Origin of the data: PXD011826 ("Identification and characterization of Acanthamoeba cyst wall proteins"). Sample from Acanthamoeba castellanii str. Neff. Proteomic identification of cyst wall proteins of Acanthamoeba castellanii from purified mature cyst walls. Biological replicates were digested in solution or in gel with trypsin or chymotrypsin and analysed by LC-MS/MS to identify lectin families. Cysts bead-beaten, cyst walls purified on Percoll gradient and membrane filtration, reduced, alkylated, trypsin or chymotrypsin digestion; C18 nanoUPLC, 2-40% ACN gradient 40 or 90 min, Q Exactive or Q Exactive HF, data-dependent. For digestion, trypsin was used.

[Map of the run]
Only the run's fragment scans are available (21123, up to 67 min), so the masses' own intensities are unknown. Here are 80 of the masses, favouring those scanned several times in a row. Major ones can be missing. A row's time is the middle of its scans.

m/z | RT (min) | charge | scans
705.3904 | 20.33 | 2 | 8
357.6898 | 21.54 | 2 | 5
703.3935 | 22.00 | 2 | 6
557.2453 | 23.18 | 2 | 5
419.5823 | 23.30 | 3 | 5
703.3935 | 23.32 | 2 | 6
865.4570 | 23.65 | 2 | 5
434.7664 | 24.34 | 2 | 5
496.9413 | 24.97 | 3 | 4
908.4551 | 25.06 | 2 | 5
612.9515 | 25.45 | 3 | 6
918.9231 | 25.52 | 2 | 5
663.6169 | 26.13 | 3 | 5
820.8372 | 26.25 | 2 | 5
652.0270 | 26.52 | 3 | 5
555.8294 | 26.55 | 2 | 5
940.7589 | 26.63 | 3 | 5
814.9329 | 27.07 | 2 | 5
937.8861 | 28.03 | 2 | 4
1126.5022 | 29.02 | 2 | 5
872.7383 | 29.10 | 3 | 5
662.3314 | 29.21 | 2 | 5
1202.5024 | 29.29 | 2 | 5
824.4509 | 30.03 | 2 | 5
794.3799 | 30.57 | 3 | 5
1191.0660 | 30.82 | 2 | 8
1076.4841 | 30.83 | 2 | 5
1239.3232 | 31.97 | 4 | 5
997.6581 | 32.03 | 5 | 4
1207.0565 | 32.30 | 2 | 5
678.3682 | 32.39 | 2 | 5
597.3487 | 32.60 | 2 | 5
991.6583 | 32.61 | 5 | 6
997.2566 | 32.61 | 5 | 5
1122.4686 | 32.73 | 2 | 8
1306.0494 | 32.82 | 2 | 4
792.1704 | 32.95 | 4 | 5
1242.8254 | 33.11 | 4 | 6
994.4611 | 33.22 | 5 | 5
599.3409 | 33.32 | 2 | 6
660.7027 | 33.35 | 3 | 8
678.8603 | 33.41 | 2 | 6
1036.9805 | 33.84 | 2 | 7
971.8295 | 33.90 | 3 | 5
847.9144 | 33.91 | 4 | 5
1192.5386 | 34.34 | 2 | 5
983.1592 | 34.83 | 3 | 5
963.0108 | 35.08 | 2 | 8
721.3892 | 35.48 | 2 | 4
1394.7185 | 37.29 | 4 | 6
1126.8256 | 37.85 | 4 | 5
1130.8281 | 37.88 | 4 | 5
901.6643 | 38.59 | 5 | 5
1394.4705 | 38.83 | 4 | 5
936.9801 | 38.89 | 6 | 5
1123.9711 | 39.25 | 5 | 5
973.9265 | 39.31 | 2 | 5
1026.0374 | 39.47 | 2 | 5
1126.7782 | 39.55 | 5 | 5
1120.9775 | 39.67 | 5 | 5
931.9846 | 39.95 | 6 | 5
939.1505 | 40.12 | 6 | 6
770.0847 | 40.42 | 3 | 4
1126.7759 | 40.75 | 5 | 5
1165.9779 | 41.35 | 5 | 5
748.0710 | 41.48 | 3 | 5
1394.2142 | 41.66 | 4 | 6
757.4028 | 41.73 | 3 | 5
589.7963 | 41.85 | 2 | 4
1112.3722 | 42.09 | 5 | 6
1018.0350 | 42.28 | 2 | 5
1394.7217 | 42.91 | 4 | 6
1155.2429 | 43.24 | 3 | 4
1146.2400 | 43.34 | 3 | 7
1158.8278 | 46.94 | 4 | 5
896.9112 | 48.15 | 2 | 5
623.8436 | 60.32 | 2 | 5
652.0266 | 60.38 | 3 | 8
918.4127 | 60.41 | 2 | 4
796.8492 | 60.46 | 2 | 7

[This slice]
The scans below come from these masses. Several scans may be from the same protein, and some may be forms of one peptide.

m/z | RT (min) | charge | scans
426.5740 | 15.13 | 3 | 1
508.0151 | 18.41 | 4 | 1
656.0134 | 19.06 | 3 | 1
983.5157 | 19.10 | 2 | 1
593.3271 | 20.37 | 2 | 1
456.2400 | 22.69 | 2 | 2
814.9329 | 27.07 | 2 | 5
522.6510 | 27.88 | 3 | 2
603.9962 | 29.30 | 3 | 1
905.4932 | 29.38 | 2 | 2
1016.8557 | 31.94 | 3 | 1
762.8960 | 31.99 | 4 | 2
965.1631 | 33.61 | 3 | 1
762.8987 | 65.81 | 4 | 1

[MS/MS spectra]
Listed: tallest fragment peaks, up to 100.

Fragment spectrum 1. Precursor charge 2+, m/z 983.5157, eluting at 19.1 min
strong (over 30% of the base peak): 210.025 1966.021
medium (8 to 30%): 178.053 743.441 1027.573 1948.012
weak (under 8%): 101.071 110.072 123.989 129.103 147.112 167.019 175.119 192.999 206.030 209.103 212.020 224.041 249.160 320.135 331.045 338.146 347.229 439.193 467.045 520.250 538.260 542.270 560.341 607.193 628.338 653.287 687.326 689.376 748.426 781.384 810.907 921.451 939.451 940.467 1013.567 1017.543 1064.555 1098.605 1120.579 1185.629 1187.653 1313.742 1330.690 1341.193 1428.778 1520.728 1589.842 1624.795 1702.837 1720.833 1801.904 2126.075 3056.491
Assigned peaks: 147.112 (y1 +K); 347.229 (y3 +TV); 560.341 (y5 +NV); 689.376 (y6 +E); 1027.573 (y9 +PQI); 1098.605 (y10 +A); 1185.629 (y11 +S); 1313.742 (y12 +K); 1428.778 (y13 +D); 209.103 (b2 +HA); 338.146 (b3 +E); 439.193 (b4 +T); 538.260 (b5 +V); 653.287 (b6 +D); 781.384 (b7 +K); 939.451 (b9 +SA); 1520.728 (b14); 1720.833 (b16 +VT); 129.103 (y1-H2O); 320.135 (b3-H2O); 520.250 (b5-H2O); 921.451 (b9-H2O); 1702.837 (b16-H2O); 1801.904 (b17-H2O); 1966.021 (prec); 101.071 (imm Q); 110.072 (imm H)
Putative peptide: HAETVDKSAPQIENVTVK - 0.99
Protein: Actobindin, putative (ACA1_256510, L8GES6)

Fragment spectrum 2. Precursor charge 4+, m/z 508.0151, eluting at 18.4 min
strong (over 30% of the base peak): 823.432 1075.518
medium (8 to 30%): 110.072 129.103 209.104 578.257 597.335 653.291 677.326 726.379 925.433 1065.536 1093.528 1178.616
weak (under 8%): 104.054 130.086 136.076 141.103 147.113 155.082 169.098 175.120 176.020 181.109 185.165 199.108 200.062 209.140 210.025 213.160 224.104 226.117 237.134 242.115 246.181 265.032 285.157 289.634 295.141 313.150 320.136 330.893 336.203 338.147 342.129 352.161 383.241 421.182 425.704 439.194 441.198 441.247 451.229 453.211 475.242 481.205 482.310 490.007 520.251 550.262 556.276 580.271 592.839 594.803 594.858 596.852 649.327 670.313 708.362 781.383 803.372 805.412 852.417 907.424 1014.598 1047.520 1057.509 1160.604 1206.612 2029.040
Assigned peaks: 147.113 (y1 +K); 246.181 (y2 +V); 383.241 (y3 +H); 482.310 (y4 +V); 597.335 (y5 +D); 726.379 (y6 +E); 823.432 (y7 +P); 209.104 (b2 +HA); 338.147 (b3 +E); 439.194 (b4 +T); 653.291 (b6 +VD); 781.383 (b7 +K); 925.433 (b9 +SG); 1093.528 (b11 +PA); 1206.612 (b12 +I); 129.103 (y1-H2O); 130.086 (y1-NH3); 708.362 (y6-H2O); 320.136 (b3-H2O); 421.182 (b4-H2O); 520.251 (b5-H2O); 425.704 (b8-H2O++); 907.424 (b9-H2O); 1075.518 (b11-H2O); 594.803 (b12-H2O++); 181.109 (a2); 1065.536 (a11); 1178.616 (a12); 2029.040 (prec); 141.103 (internal PA-CO); 155.082 (internal GP); 169.098 (internal PA); 209.140 (internal VH-CO); 224.104 (internal SGP-H2O); 226.117 (internal GPA); 237.134 (internal VH); 242.115 (internal SGP); 313.150 (internal SGPA); 336.203 (internal VHV); 342.129 (internal PED); 352.161 (internal DVH); 441.198 (internal PEDV); 451.229 (internal DVHV); 481.205 (internal EDVH); 578.257 (internal PEDVH); 677.326 (internal PEDVHV); 110.072 (imm H)
Putative peptide: HAETVDKSGPAIPEDVHVK - 0.99
Protein: Actobindin, putative (ACA1_256510, L8GES6)

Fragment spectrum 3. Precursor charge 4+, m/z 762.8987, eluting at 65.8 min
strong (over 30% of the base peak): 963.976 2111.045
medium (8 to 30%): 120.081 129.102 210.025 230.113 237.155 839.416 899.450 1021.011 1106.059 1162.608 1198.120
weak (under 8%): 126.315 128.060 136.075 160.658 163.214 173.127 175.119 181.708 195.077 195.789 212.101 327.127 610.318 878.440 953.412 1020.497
Assigned peaks: 175.119 (y1 +R); 899.450 (y15++); 963.976 (y16++ +E); 1020.497 (y17++ +I); 2111.045 (y18 +A); 230.113 (b2 +TQ); 839.416 (b8); 212.101 (b2-H2O); 327.127 (b3-NH3); 120.081 (imm F); 136.075 (imm Y)
Putative peptide: TQNPDVALVAIEGVQQKEDTEFYLGKR - 0.60
Protein: Ribosomal protein L35Ae, putative (ACA1_038130, L8GLP8), if the peptide is right

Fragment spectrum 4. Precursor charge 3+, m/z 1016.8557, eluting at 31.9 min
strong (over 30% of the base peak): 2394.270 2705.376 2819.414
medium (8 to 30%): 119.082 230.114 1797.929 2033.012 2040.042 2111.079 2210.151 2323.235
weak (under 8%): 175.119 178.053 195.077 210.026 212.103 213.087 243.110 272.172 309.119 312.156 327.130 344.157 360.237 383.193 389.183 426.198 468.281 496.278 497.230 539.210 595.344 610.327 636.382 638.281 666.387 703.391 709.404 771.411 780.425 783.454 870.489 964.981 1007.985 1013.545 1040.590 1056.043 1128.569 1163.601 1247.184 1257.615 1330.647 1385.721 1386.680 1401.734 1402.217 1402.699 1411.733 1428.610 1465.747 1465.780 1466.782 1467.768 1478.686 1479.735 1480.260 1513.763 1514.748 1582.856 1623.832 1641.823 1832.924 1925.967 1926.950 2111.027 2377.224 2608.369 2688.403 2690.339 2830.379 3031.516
Assigned peaks: 175.119 (y1 +R); 360.237 (y3 +GK); 636.382 (y5 +YL); 783.454 (y6 +F); 1013.545 (y8 +TE); 1128.569 (y9 +D); 1257.615 (y10 +E); 1385.721 (y11 +K); 1513.763 (y12 +Q); 1641.823 (y13 +Q); 1797.929 (y15 +GV); 1926.950 (y16 +E); 2040.042 (y17 +I); 2111.079 (y18 +A); 1056.043 (y18++); 2210.151 (y19 +V); 2323.235 (y20 +L); 2394.270 (y21 +A); 1247.184 (y22++ +V); 2608.369 (y23 +D); 230.114 (b2 +TQ); 344.157 (b3 +N); 1623.832 (y13-H2O); 2377.224 (y21-NH3); 2688.403 (y24-NH3); 1401.734 (y25-NH3++); 1465.747 (y26-NH3++); 212.103 (b2-H2O); 213.087 (b2-NH3); 327.130 (b3-NH3); 539.210 (b5-NH3); 638.281 (b6-NH3); 243.110 (internal QN); 312.156 (internal PDV); 383.193 (internal PDVA); 426.198 (internal NPDV); 496.278 (internal PDVAL); 595.344 (internal PDVALV)
Putative peptide: TQNPDVALVAIEGVQQKEDTEFYLGKR - 0.99
Protein: Ribosomal protein L35Ae, putative (ACA1_038130, L8GLP8)

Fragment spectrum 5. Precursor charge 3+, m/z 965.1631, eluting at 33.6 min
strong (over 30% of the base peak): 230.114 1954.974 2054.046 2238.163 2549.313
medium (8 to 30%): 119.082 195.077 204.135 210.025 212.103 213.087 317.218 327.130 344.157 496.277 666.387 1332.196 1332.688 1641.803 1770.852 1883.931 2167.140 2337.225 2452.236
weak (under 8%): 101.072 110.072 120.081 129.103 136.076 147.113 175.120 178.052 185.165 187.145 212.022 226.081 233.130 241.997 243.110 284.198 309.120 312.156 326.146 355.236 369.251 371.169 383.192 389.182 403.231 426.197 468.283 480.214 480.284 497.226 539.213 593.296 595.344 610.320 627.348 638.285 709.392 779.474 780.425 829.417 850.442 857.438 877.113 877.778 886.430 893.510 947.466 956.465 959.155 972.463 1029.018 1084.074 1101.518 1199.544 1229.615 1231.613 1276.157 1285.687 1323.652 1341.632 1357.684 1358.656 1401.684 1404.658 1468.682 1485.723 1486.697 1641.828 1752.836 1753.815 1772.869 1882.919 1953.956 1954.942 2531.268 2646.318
Assigned peaks: 147.113 (y1 +K); 204.135 (y2 +G); 317.218 (y3 +L); 480.284 (y4 +Y); 627.348 (y5 +F); 857.438 (y7 +TE); 972.463 (y8 +D); 1101.518 (y9 +E); 1229.615 (y10 +K); 1357.684 (y11 +Q); 1485.723 (y12 +Q); 1641.803 (y14 +GV); 1770.852 (y15 +E); 1883.931 (y16 +I); 1954.974 (y17 +A); 2054.046 (y18 +V); 2167.140 (y19 +L); 1084.074 (y19++); 2238.163 (y20 +A); 2337.225 (y21 +V); 2452.236 (y22 +D); 2549.313 (y23 +P); 850.442 (y23+++); 1332.196 (y24++ +N); 230.114 (b2 +TQ); 344.157 (b3 +N); 129.103 (y1-H2O); 610.320 (y5-NH3); 1468.682 (y12-NH3); 1752.836 (y15-H2O); 1753.815 (y15-NH3); 2531.268 (y23-H2O); 2646.318 (y24-NH3); 1323.652 (y24-NH3++); 212.103 (b2-H2O); 213.087 (b2-NH3); 326.146 (b3-H2O); 327.130 (b3-NH3); 539.213 (b5-NH3); 638.285 (b6-NH3); 959.155 (prec-NH3+++); 243.110 (internal QN); 284.198 (internal VAL); 312.156 (internal PDV); 355.236 (internal ALVA); 383.192 (internal PDVA); 426.197 (internal NPDV); 496.277 (internal PDVAL); 595.344 (internal PDVALV); 101.072 (imm Q); 120.081 (imm F); 136.076 (imm Y); 1332.688 (y24++ 13C)
Putative peptide: TQNPDVALVAIEGVQQKEDTEFYLGK at M+1 - 0.99
Protein: Ribosomal protein L35Ae, putative (ACA1_038130, L8GLP8)

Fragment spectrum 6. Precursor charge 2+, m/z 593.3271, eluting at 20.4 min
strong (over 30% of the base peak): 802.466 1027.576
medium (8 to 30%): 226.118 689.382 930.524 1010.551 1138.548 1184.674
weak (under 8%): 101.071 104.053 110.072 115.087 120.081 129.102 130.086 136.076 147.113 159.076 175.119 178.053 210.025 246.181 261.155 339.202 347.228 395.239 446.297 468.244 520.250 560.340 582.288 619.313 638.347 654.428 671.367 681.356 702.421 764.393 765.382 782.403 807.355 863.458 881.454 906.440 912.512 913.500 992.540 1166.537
Relative to scan 1, the neutral mass is about 780.38 Da lighter. Shared peaks include scan 1's y1, y3, y5, y6 and y9. Shifted by that mass: scan 1's b9 to 159.076 (b2 here).
Assigned peaks: 147.113 (y1 +K); 246.181 (y2 +V); 347.228 (y3 +T); 446.297 (y4 +V); 560.340 (y5 +N); 689.382 (y6 +E); 802.466 (y7 +I); 930.524 (y8 +Q); 1027.576 (y9 +P); 159.076 (b2 +SA); 129.102 (y1-H2O); 130.086 (y1-NH3); 671.367 (y6-H2O); 912.512 (y8-H2O); 913.500 (y8-NH3); 1010.551 (y9-NH3); 226.118 (internal PQ); 339.202 (internal PQI); 468.244 (internal PQIE); 582.288 (internal PQIEN); 681.356 (internal PQIENV); 101.071 (imm Q)
Putative peptide: SAPQIENVTVK - 0.99
Protein: Actobindin, putative (ACA1_256510, L8GES6)

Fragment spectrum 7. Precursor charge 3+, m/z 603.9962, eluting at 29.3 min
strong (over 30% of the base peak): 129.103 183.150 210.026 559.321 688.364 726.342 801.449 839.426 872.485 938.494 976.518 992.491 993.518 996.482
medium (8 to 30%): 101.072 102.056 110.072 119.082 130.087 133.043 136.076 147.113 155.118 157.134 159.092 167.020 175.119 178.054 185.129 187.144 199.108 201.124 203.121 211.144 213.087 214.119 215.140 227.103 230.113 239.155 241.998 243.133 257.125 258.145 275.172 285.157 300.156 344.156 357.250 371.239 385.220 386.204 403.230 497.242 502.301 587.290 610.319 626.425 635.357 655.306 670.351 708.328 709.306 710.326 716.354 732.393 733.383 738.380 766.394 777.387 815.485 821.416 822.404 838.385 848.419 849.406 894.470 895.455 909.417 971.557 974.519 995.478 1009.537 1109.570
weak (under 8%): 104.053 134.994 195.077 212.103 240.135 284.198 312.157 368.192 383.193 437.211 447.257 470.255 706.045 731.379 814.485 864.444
Against scan 4, this peptide measures about 1238.58 Da lighter. The peaks in common include that scan's b2 and b3. Moved by the same mass: that scan's y16 to 688.364 (y6 here), y17 to 801.449 (y7 here), y18 to 872.485 (y8 here), y19 to 971.557 (y9 here).
Assigned peaks: 147.113 (y1 +K); 275.172 (y2 +Q); 403.230 (y3 +Q); 502.301 (y4 +V); 559.321 (y5 +G); 688.364 (y6 +E); 801.449 (y7 +I); 872.485 (y8 +A); 971.557 (y9 +V); 230.113 (b2 +TQ); 344.156 (b3 +N); 655.306 (b6 +PDV); 726.342 (b7 +A); 839.426 (b8 +L); 938.494 (b9 +V); 1009.537 (b10 +A); 129.103 (y1-H2O); 130.087 (y1-NH3); 258.145 (y2-NH3); 385.220 (y3-H2O); 386.204 (y3-NH3); 670.351 (y6-H2O); 212.103 (b2-H2O); 213.087 (b2-NH3); 708.328 (b7-H2O); 821.416 (b8-H2O); 822.404 (b8-NH3); 157.134 (internal AL-CO); 185.129 (internal AL); 215.140 (internal IE-CO); 243.133 (internal IE); 257.125 (internal QQ); 284.198 (internal VAL); 285.157 (internal GVQ); 300.156 (internal IEG); 312.157 (internal PDV); 383.193 (internal PDVA); 101.072 (imm Q); 102.056 (imm E)
Putative peptide: TQNPDVALVAIEGVQQK - 0.99
Protein: Ribosomal protein L35Ae, putative (ACA1_038130, L8GLP8)

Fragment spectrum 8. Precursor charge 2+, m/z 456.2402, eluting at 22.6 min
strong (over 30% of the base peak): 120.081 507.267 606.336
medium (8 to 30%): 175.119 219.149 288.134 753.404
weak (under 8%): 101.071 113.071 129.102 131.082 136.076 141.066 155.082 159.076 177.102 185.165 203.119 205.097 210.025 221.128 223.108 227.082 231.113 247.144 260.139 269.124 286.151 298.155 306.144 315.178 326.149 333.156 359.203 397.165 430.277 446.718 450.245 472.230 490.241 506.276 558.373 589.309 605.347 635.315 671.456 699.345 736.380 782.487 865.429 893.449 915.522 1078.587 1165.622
Assigned peaks: 175.119 (y1 +R); 450.245 (y3 +FQ); 507.267 (y4 +G); 606.336 (y5 +V); 753.404 (y6 +F); 159.076 (b2 +GT); 306.144 (b3 +F); 286.151 (y2-NH3); 490.241 (y4-NH3); 589.309 (y5-NH3); 736.380 (y6-NH3); 141.066 (b2-H2O); 288.134 (b3-H2O); 131.082 (a2); 177.102 (internal GF-CO); 205.097 (internal GF); 219.149 (internal FV-CO); 247.144 (internal FV); 333.156 (internal GFQ); 101.071 (imm Q); 120.081 (imm F)
Putative peptide: GTFVGFQR - 0.99
Protein: Ribosomal protein L35Ae, putative (ACA1_038130, L8GLP8)

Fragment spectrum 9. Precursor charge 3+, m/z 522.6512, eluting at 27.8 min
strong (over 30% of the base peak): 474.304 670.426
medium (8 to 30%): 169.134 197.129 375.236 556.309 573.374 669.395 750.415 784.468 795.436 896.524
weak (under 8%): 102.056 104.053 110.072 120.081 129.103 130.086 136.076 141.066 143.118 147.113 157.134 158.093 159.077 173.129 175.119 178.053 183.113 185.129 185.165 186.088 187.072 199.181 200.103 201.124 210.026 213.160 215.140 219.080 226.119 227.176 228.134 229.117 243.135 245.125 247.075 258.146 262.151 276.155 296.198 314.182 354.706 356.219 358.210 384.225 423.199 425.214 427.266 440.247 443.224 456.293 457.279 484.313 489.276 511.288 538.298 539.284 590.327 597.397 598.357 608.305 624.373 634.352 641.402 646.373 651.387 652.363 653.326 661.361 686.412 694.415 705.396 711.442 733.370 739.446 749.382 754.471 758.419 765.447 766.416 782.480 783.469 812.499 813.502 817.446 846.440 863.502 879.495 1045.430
Assigned peaks: none made
Putative peptide: unassigned

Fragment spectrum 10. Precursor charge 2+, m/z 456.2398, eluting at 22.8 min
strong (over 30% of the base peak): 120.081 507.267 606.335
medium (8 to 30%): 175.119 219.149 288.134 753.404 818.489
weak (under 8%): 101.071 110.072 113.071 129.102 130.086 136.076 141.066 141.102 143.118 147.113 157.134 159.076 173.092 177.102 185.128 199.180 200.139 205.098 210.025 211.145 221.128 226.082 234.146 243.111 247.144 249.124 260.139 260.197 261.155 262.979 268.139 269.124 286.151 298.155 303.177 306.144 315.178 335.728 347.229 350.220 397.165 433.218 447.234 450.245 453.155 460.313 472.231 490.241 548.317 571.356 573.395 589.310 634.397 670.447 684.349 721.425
Same precursor as scan 8 and at about the same time. The peaks in common include scan 8's b2, b3, y1, y3, y4, y5 and y6.
Assigned peaks: 175.119 (y1 +R); 303.177 (y2 +Q); 450.245 (y3 +F); 507.267 (y4 +G); 606.335 (y5 +V); 753.404 (y6 +F); 159.076 (b2 +GT); 306.144 (b3 +F); 286.151 (y2-NH3); 433.218 (y3-NH3); 490.241 (y4-NH3); 589.310 (y5-NH3); 141.066 (b2-H2O); 288.134 (b3-H2O); 447.234 (prec-H2O++); 177.102 (internal GF-CO); 205.098 (internal GF); 219.149 (internal FV-CO); 221.128 (internal TF-CO); 247.144 (internal FV); 249.124 (internal TF); 101.071 (imm Q); 120.081 (imm F)
Putative peptide: GTFVGFQR - 0.99
Protein: Ribosomal protein L35Ae, putative (ACA1_038130, L8GLP8)

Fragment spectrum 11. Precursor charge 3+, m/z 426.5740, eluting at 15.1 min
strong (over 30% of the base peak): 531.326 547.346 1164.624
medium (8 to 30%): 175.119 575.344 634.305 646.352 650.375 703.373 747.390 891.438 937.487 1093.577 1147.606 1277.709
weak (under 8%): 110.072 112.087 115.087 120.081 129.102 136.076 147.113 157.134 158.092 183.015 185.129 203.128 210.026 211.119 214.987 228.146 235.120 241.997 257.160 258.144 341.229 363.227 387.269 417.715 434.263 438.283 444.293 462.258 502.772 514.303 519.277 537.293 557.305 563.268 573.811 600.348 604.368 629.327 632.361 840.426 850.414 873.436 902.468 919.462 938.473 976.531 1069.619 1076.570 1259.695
Assigned peaks: 175.119 (y1 +R); 387.269 (y3 +LV); 444.293 (y4 +G); 531.326 (y5 +S); 646.352 (y6 +N[Deamidated]); 703.373 (y7 +G); 840.426 (y8 +H); 937.487 (y9 +P); 1093.577 (y10 +R); 1164.624 (y11 +A); 185.129 (b2 +IA); 341.229 (b3 +R); 438.283 (b4 +P); 575.344 (b5 +H); 632.361 (b6 +G); 747.390 (b7 +N[Deamidated]); 417.715 (b8++ +S); 891.438 (b9 +G); 502.772 (b10++ +L); 158.092 (y1-NH3); 257.160 (y2-NH3); 514.303 (y5-NH3); 629.327 (y6-NH3); 1076.570 (y10-NH3); 1147.606 (y11-NH3); 573.811 (y11-H2O++); 873.436 (b9-H2O); 157.134 (a2); 547.346 (a5); 604.368 (a6); 1277.709 (prec); 228.146 (internal AR); 235.120 (internal PH); 258.144 (internal SGL); 462.258 (internal ARPH); 110.072 (imm H); 112.087 (imm R-NH3)
Putative peptide: IARPHGN[Deamidated]SGLVR - 0.99
Protein: Ribosomal protein L35Ae, putative (ACA1_038130, L8GLP8)

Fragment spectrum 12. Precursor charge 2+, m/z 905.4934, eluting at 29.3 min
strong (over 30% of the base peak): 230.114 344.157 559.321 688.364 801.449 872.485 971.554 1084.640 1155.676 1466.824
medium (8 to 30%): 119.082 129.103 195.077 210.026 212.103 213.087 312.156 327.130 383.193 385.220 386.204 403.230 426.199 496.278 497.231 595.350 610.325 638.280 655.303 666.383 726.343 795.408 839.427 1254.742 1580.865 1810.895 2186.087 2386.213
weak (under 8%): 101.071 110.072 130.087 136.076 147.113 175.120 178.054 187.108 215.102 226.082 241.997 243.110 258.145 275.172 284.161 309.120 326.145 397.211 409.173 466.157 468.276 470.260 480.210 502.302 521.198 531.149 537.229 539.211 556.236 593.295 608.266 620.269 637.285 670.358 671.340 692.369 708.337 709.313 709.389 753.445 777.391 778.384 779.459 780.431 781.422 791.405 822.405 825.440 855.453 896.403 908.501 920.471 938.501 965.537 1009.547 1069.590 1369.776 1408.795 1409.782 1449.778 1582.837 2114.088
The same neutral mass as scan 7, at another charge and at about the same time. Recurring here: that scan's y2, y3, y4, y5, y6, y7, y8 and y9.
Assigned peaks: 147.113 (y1 +K); 275.172 (y2 +Q); 403.230 (y3 +Q); 502.302 (y4 +V); 559.321 (y5 +G); 688.364 (y6 +E); 801.449 (y7 +I); 872.485 (y8 +A); 971.554 (y9 +V); 1084.640 (y10 +L); 1155.676 (y11 +A); 1254.742 (y12 +V); 1369.776 (y13 +D); 1466.824 (y14 +P); 1580.865 (y15 +N); 230.114 (b2 +TQ); 344.157 (b3 +N); 556.236 (b5 +PD); 655.303 (b6 +V); 726.343 (b7 +A); 839.427 (b8 +L); 938.501 (b9 +V); 129.103 (y1-H2O); 130.087 (y1-NH3); 258.145 (y2-NH3); 385.220 (y3-H2O); 386.204 (y3-NH3); 670.358 (y6-H2O); 671.340 (y6-NH3); 855.453 (y8-NH3); 212.103 (b2-H2O); 213.087 (b2-NH3); 326.145 (b3-H2O); 327.130 (b3-NH3); 539.211 (b5-NH3); 638.280 (b6-NH3); 708.337 (b7-H2O); 709.313 (b7-NH3); 822.405 (b8-NH3); 187.108 (internal DV-CO); 215.102 (internal DV); 243.110 (internal QN); 312.156 (internal PDV); 383.193 (internal PDVA); 426.199 (internal NPDV); 496.278 (internal PDVAL); 595.350 (internal PDVALV); 101.071 (imm Q)
Putative peptide: TQNPDVALVAIEGVQQK - 0.99
Protein: Ribosomal protein L35Ae, putative (ACA1_038130, L8GLP8)

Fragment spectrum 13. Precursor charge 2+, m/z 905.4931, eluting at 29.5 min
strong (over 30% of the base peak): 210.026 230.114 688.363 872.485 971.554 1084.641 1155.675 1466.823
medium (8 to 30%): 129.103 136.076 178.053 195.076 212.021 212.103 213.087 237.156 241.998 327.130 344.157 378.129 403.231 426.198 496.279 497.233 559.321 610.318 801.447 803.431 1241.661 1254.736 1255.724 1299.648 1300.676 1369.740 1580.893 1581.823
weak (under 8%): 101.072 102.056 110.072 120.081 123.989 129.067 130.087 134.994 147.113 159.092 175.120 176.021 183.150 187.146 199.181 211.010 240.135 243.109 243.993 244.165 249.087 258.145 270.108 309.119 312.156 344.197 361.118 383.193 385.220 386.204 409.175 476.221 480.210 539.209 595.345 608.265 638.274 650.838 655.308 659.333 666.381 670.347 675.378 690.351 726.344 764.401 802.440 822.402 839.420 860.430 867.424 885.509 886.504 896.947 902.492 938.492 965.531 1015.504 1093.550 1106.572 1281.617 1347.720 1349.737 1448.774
The same precursor as scan 12 and at about the same time. Recurring here: that scan's y6, y7, y8, y9, y10, y11, y12 and y14.
Assigned peaks: 147.113 (y1 +K); 403.231 (y3 +QQ); 559.321 (y5 +GV); 688.363 (y6 +E); 801.447 (y7 +I); 872.485 (y8 +A); 971.554 (y9 +V); 1084.641 (y10 +L); 1155.675 (y11 +A); 1254.736 (y12 +V); 1466.823 (y14 +PD); 230.114 (b2 +TQ); 344.157 (b3 +N); 655.308 (b6 +PDV); 726.344 (b7 +A); 839.420 (b8 +L); 938.492 (b9 +V); 129.103 (y1-H2O); 130.087 (y1-NH3); 258.145 (y2-NH3); 385.220 (y3-H2O); 386.204 (y3-NH3); 670.347 (y6-H2O); 212.103 (b2-H2O); 213.087 (b2-NH3); 327.130 (b3-NH3); 539.209 (b5-NH3); 638.274 (b6-NH3); 822.402 (b8-NH3); 243.109 (internal QN); 312.156 (internal PDV); 383.193 (internal PDVA); 426.198 (internal NPDV); 496.279 (internal PDVAL); 595.345 (internal PDVALV); 101.072 (imm Q); 102.056 (imm E)
Putative peptide: TQNPDVALVAIEGVQQK - 0.99
Protein: Ribosomal protein L35Ae, putative (ACA1_038130, L8GLP8)

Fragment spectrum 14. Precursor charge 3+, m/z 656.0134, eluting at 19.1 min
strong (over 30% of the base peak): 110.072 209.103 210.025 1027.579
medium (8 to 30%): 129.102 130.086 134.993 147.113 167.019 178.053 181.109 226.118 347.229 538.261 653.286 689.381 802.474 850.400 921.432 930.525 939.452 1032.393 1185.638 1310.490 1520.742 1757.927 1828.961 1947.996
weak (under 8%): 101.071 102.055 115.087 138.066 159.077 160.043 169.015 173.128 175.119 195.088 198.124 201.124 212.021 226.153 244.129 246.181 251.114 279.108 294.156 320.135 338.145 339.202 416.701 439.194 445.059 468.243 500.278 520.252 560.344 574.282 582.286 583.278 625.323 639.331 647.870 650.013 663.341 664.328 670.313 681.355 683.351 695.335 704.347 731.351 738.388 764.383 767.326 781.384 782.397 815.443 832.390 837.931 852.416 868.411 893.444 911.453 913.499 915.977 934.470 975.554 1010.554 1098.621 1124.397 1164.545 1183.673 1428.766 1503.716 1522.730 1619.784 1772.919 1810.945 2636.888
Same neutral mass as scan 1, at another charge and at about the same time. Recurring here: scan 1's y1, y3, y5, y6, y9, y10, y11 and y13.
Assigned peaks: 147.113 (y1 +K); 246.181 (y2 +V); 347.229 (y3 +T); 560.344 (y5 +NV); 689.381 (y6 +E); 802.474 (y7 +I); 930.525 (y8 +Q); 1027.579 (y9 +P); 1098.621 (y10 +A); 1185.638 (y11 +S); 1428.766 (y13 +DK); 1757.927 (y16 +ETV); 1828.961 (y17 +A); 209.103 (b2 +HA); 338.145 (b3 +E); 439.194 (b4 +T); 538.261 (b5 +V); 653.286 (b6 +D); 781.384 (b7 +K); 868.411 (b8 +S); 939.452 (b9 +A); 639.331 (b12++ +PQI); 1520.742 (b14 +EN); 1619.784 (b15 +V); 129.102 (y1-H2O); 130.086 (y1-NH3); 913.499 (y8-NH3); 1010.554 (y9-NH3); 1810.945 (y17-H2O); 320.135 (b3-H2O); 520.252 (b5-H2O); 850.400 (b8-H2O); 921.432 (b9-H2O); 695.335 (b13-NH3++); 1503.716 (b14-NH3); 852.416 (b16-NH3++); 181.109 (a2); 911.453 (a9); 650.013 (prec-H2O+++); 159.077 (internal SA); 173.128 (internal TV-CO); 198.124 (internal PQ-CO); 201.124 (internal TV); 226.118 (internal PQ); 244.129 (internal DK); 339.202 (internal PQI); 468.243 (internal PQIE); 582.286 (internal PQIEN); 681.355 (internal PQIENV); 101.071 (imm Q); 102.055 (imm E); 110.072 (imm H)
Putative peptide: HAETVDKSAPQIENVTVK - 0.99
Protein: Actobindin, putative (ACA1_256510, L8GES6)

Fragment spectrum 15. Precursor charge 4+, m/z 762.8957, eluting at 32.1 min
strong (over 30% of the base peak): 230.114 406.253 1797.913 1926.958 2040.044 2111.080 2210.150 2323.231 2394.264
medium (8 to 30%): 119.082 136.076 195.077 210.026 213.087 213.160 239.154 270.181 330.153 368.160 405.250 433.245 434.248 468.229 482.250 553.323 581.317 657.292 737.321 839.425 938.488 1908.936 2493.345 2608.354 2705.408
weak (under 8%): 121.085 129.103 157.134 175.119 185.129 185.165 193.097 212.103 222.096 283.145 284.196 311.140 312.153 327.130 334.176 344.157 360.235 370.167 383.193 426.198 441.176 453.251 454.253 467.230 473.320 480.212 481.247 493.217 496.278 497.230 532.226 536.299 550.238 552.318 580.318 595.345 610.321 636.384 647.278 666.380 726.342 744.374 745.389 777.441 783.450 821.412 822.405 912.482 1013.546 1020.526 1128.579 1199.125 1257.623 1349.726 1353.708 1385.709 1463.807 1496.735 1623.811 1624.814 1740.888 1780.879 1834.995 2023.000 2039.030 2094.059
The same neutral mass as scan 4, in a different charge state and at about the same time. Recurring here: that scan's y15, y16, y17, y18, y19, y20, y21 and y23.
Assigned peaks: 175.119 (y1 +R); 360.235 (y3 +GK); 473.320 (y4 +L); 636.384 (y5 +Y); 783.450 (y6 +F); 1013.546 (y8 +TE); 1128.579 (y9 +D); 1257.623 (y10 +E); 1385.709 (y11 +K); 821.412 (y13++ +QQ); 1740.888 (y14 +V); 1797.913 (y15 +G); 1926.958 (y16 +E); 2040.044 (y17 +I); 1020.526 (y17++); 2111.080 (y18 +A); 2210.150 (y19 +V); 2323.231 (y20 +L); 2394.264 (y21 +A); 2493.345 (y22 +V); 2608.354 (y23 +D); 2705.408 (y24 +P); 230.114 (b2 +TQ); 344.157 (b3 +N); 726.342 (b7); 839.425 (b8 +L); 938.488 (b9 +V); 1496.735 (y12-NH3); 1623.811 (y13-H2O); 1624.814 (y13-NH3); 1780.879 (y15-NH3); 1908.936 (y16-H2O); 2023.000 (y17-NH3); 2094.059 (y18-NH3); 212.103 (b2-H2O); 213.087 (b2-NH3); 327.130 (b3-NH3); 822.405 (b8-NH3); 157.134 (internal AL-CO); 185.129 (internal AL); 185.165 (internal LV-CO); 213.160 (internal LV); 283.145 (internal FY-CO); 284.196 (internal VAL); 311.140 (internal FY); 312.153 (internal PDV); 334.176 (internal YLG); 383.193 (internal PDVA); 426.198 (internal NPDV); 481.247 (internal FYLG); 496.278 (internal PDVAL); 595.345 (internal PDVALV); 136.076 (imm Y)
Putative peptide: TQNPDVALVAIEGVQQKEDTEFYLGKR - 0.99
Protein: Ribosomal protein L35Ae, putative (ACA1_038130, L8GLP8)

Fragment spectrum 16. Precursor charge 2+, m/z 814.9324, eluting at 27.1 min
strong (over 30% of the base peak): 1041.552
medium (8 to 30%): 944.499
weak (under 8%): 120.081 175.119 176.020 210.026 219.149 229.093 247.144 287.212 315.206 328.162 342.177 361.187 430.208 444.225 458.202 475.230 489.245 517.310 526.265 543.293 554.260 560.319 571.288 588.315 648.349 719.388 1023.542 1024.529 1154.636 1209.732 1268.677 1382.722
Assigned peaks: 175.119 (y1 +R); 517.310 (y5); 648.349 (y6 +M); 719.388 (y7 +A); 944.499 (y9 +PQ); 1041.552 (y10 +P); 1154.636 (y11 +L); 1268.677 (y12 +N); 1382.722 (y13 +N); 247.144 (b2 +FV); 361.187 (b3 +N); 475.230 (b4 +N); 588.315 (b5 +L); 1023.542 (y10-H2O); 1024.529 (y10-NH3); 458.202 (b4-NH3); 571.288 (b5-NH3); 219.149 (a2); 560.319 (a5); 229.093 (internal NN); 328.162 (internal VNN); 342.177 (internal NNL); 120.081 (imm F)
Putative peptide: FVNNLPPQAMGATLR - 0.99
Protein: Ribosomal protein L35Ae, putative (ACA1_038130, L8GLP8)

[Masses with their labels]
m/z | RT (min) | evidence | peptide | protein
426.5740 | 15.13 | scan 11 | IARPHGN[Deamidated]SGLVR | Ribosomal protein L35Ae, putative (L8GLP8)
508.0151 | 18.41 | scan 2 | HAETVDKSGPAIPEDVHVK | Actobindin, putative (L8GES6)
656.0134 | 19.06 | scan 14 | HAETVDKSAPQIENVTVK | Actobindin, putative (L8GES6)
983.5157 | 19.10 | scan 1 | HAETVDKSAPQIENVTVK | Actobindin, putative (L8GES6)
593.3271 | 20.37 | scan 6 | SAPQIENVTVK | Actobindin, putative (L8GES6)
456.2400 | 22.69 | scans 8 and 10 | GTFVGFQR | Ribosomal protein L35Ae, putative (L8GLP8)
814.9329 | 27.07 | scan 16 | FVNNLPPQAMGATLR | Ribosomal protein L35Ae, putative (L8GLP8)
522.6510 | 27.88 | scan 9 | unknown | -
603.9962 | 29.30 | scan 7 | TQNPDVALVAIEGVQQK | Ribosomal protein L35Ae, putative (L8GLP8)
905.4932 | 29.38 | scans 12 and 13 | TQNPDVALVAIEGVQQK | Ribosomal protein L35Ae, putative (L8GLP8)
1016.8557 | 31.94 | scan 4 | TQNPDVALVAIEGVQQKEDTEFYLGKR | Ribosomal protein L35Ae, putative (L8GLP8)
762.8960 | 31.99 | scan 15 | TQNPDVALVAIEGVQQKEDTEFYLGKR | Ribosomal protein L35Ae, putative (L8GLP8)
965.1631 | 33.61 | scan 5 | TQNPDVALVAIEGVQQKEDTEFYLGK at M+1 | Ribosomal protein L35Ae, putative (L8GLP8)
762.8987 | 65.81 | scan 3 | TQNPDVALVAIEGVQQKEDTEFYLGKR (uncertain) | Ribosomal protein L35Ae, putative (L8GLP8), if the peptide is right

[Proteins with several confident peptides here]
- Scans 1, 2, 6 and 14: 3 peptides of Actobindin, putative (ACA1_256510, L8GES6). These scans cover residues 17-34 and 53-71 of its 88 residues.
- Scans 4, 5, 7, 8, 10, 11, 12, 13, 15 and 16: 6 peptides of Ribosomal protein L35Ae, putative (ACA1_038130, L8GLP8). These scans cover residues 12-19, 23-49, 72-83 and 86-100 of its 108 residues. Scan 3 may belong here too.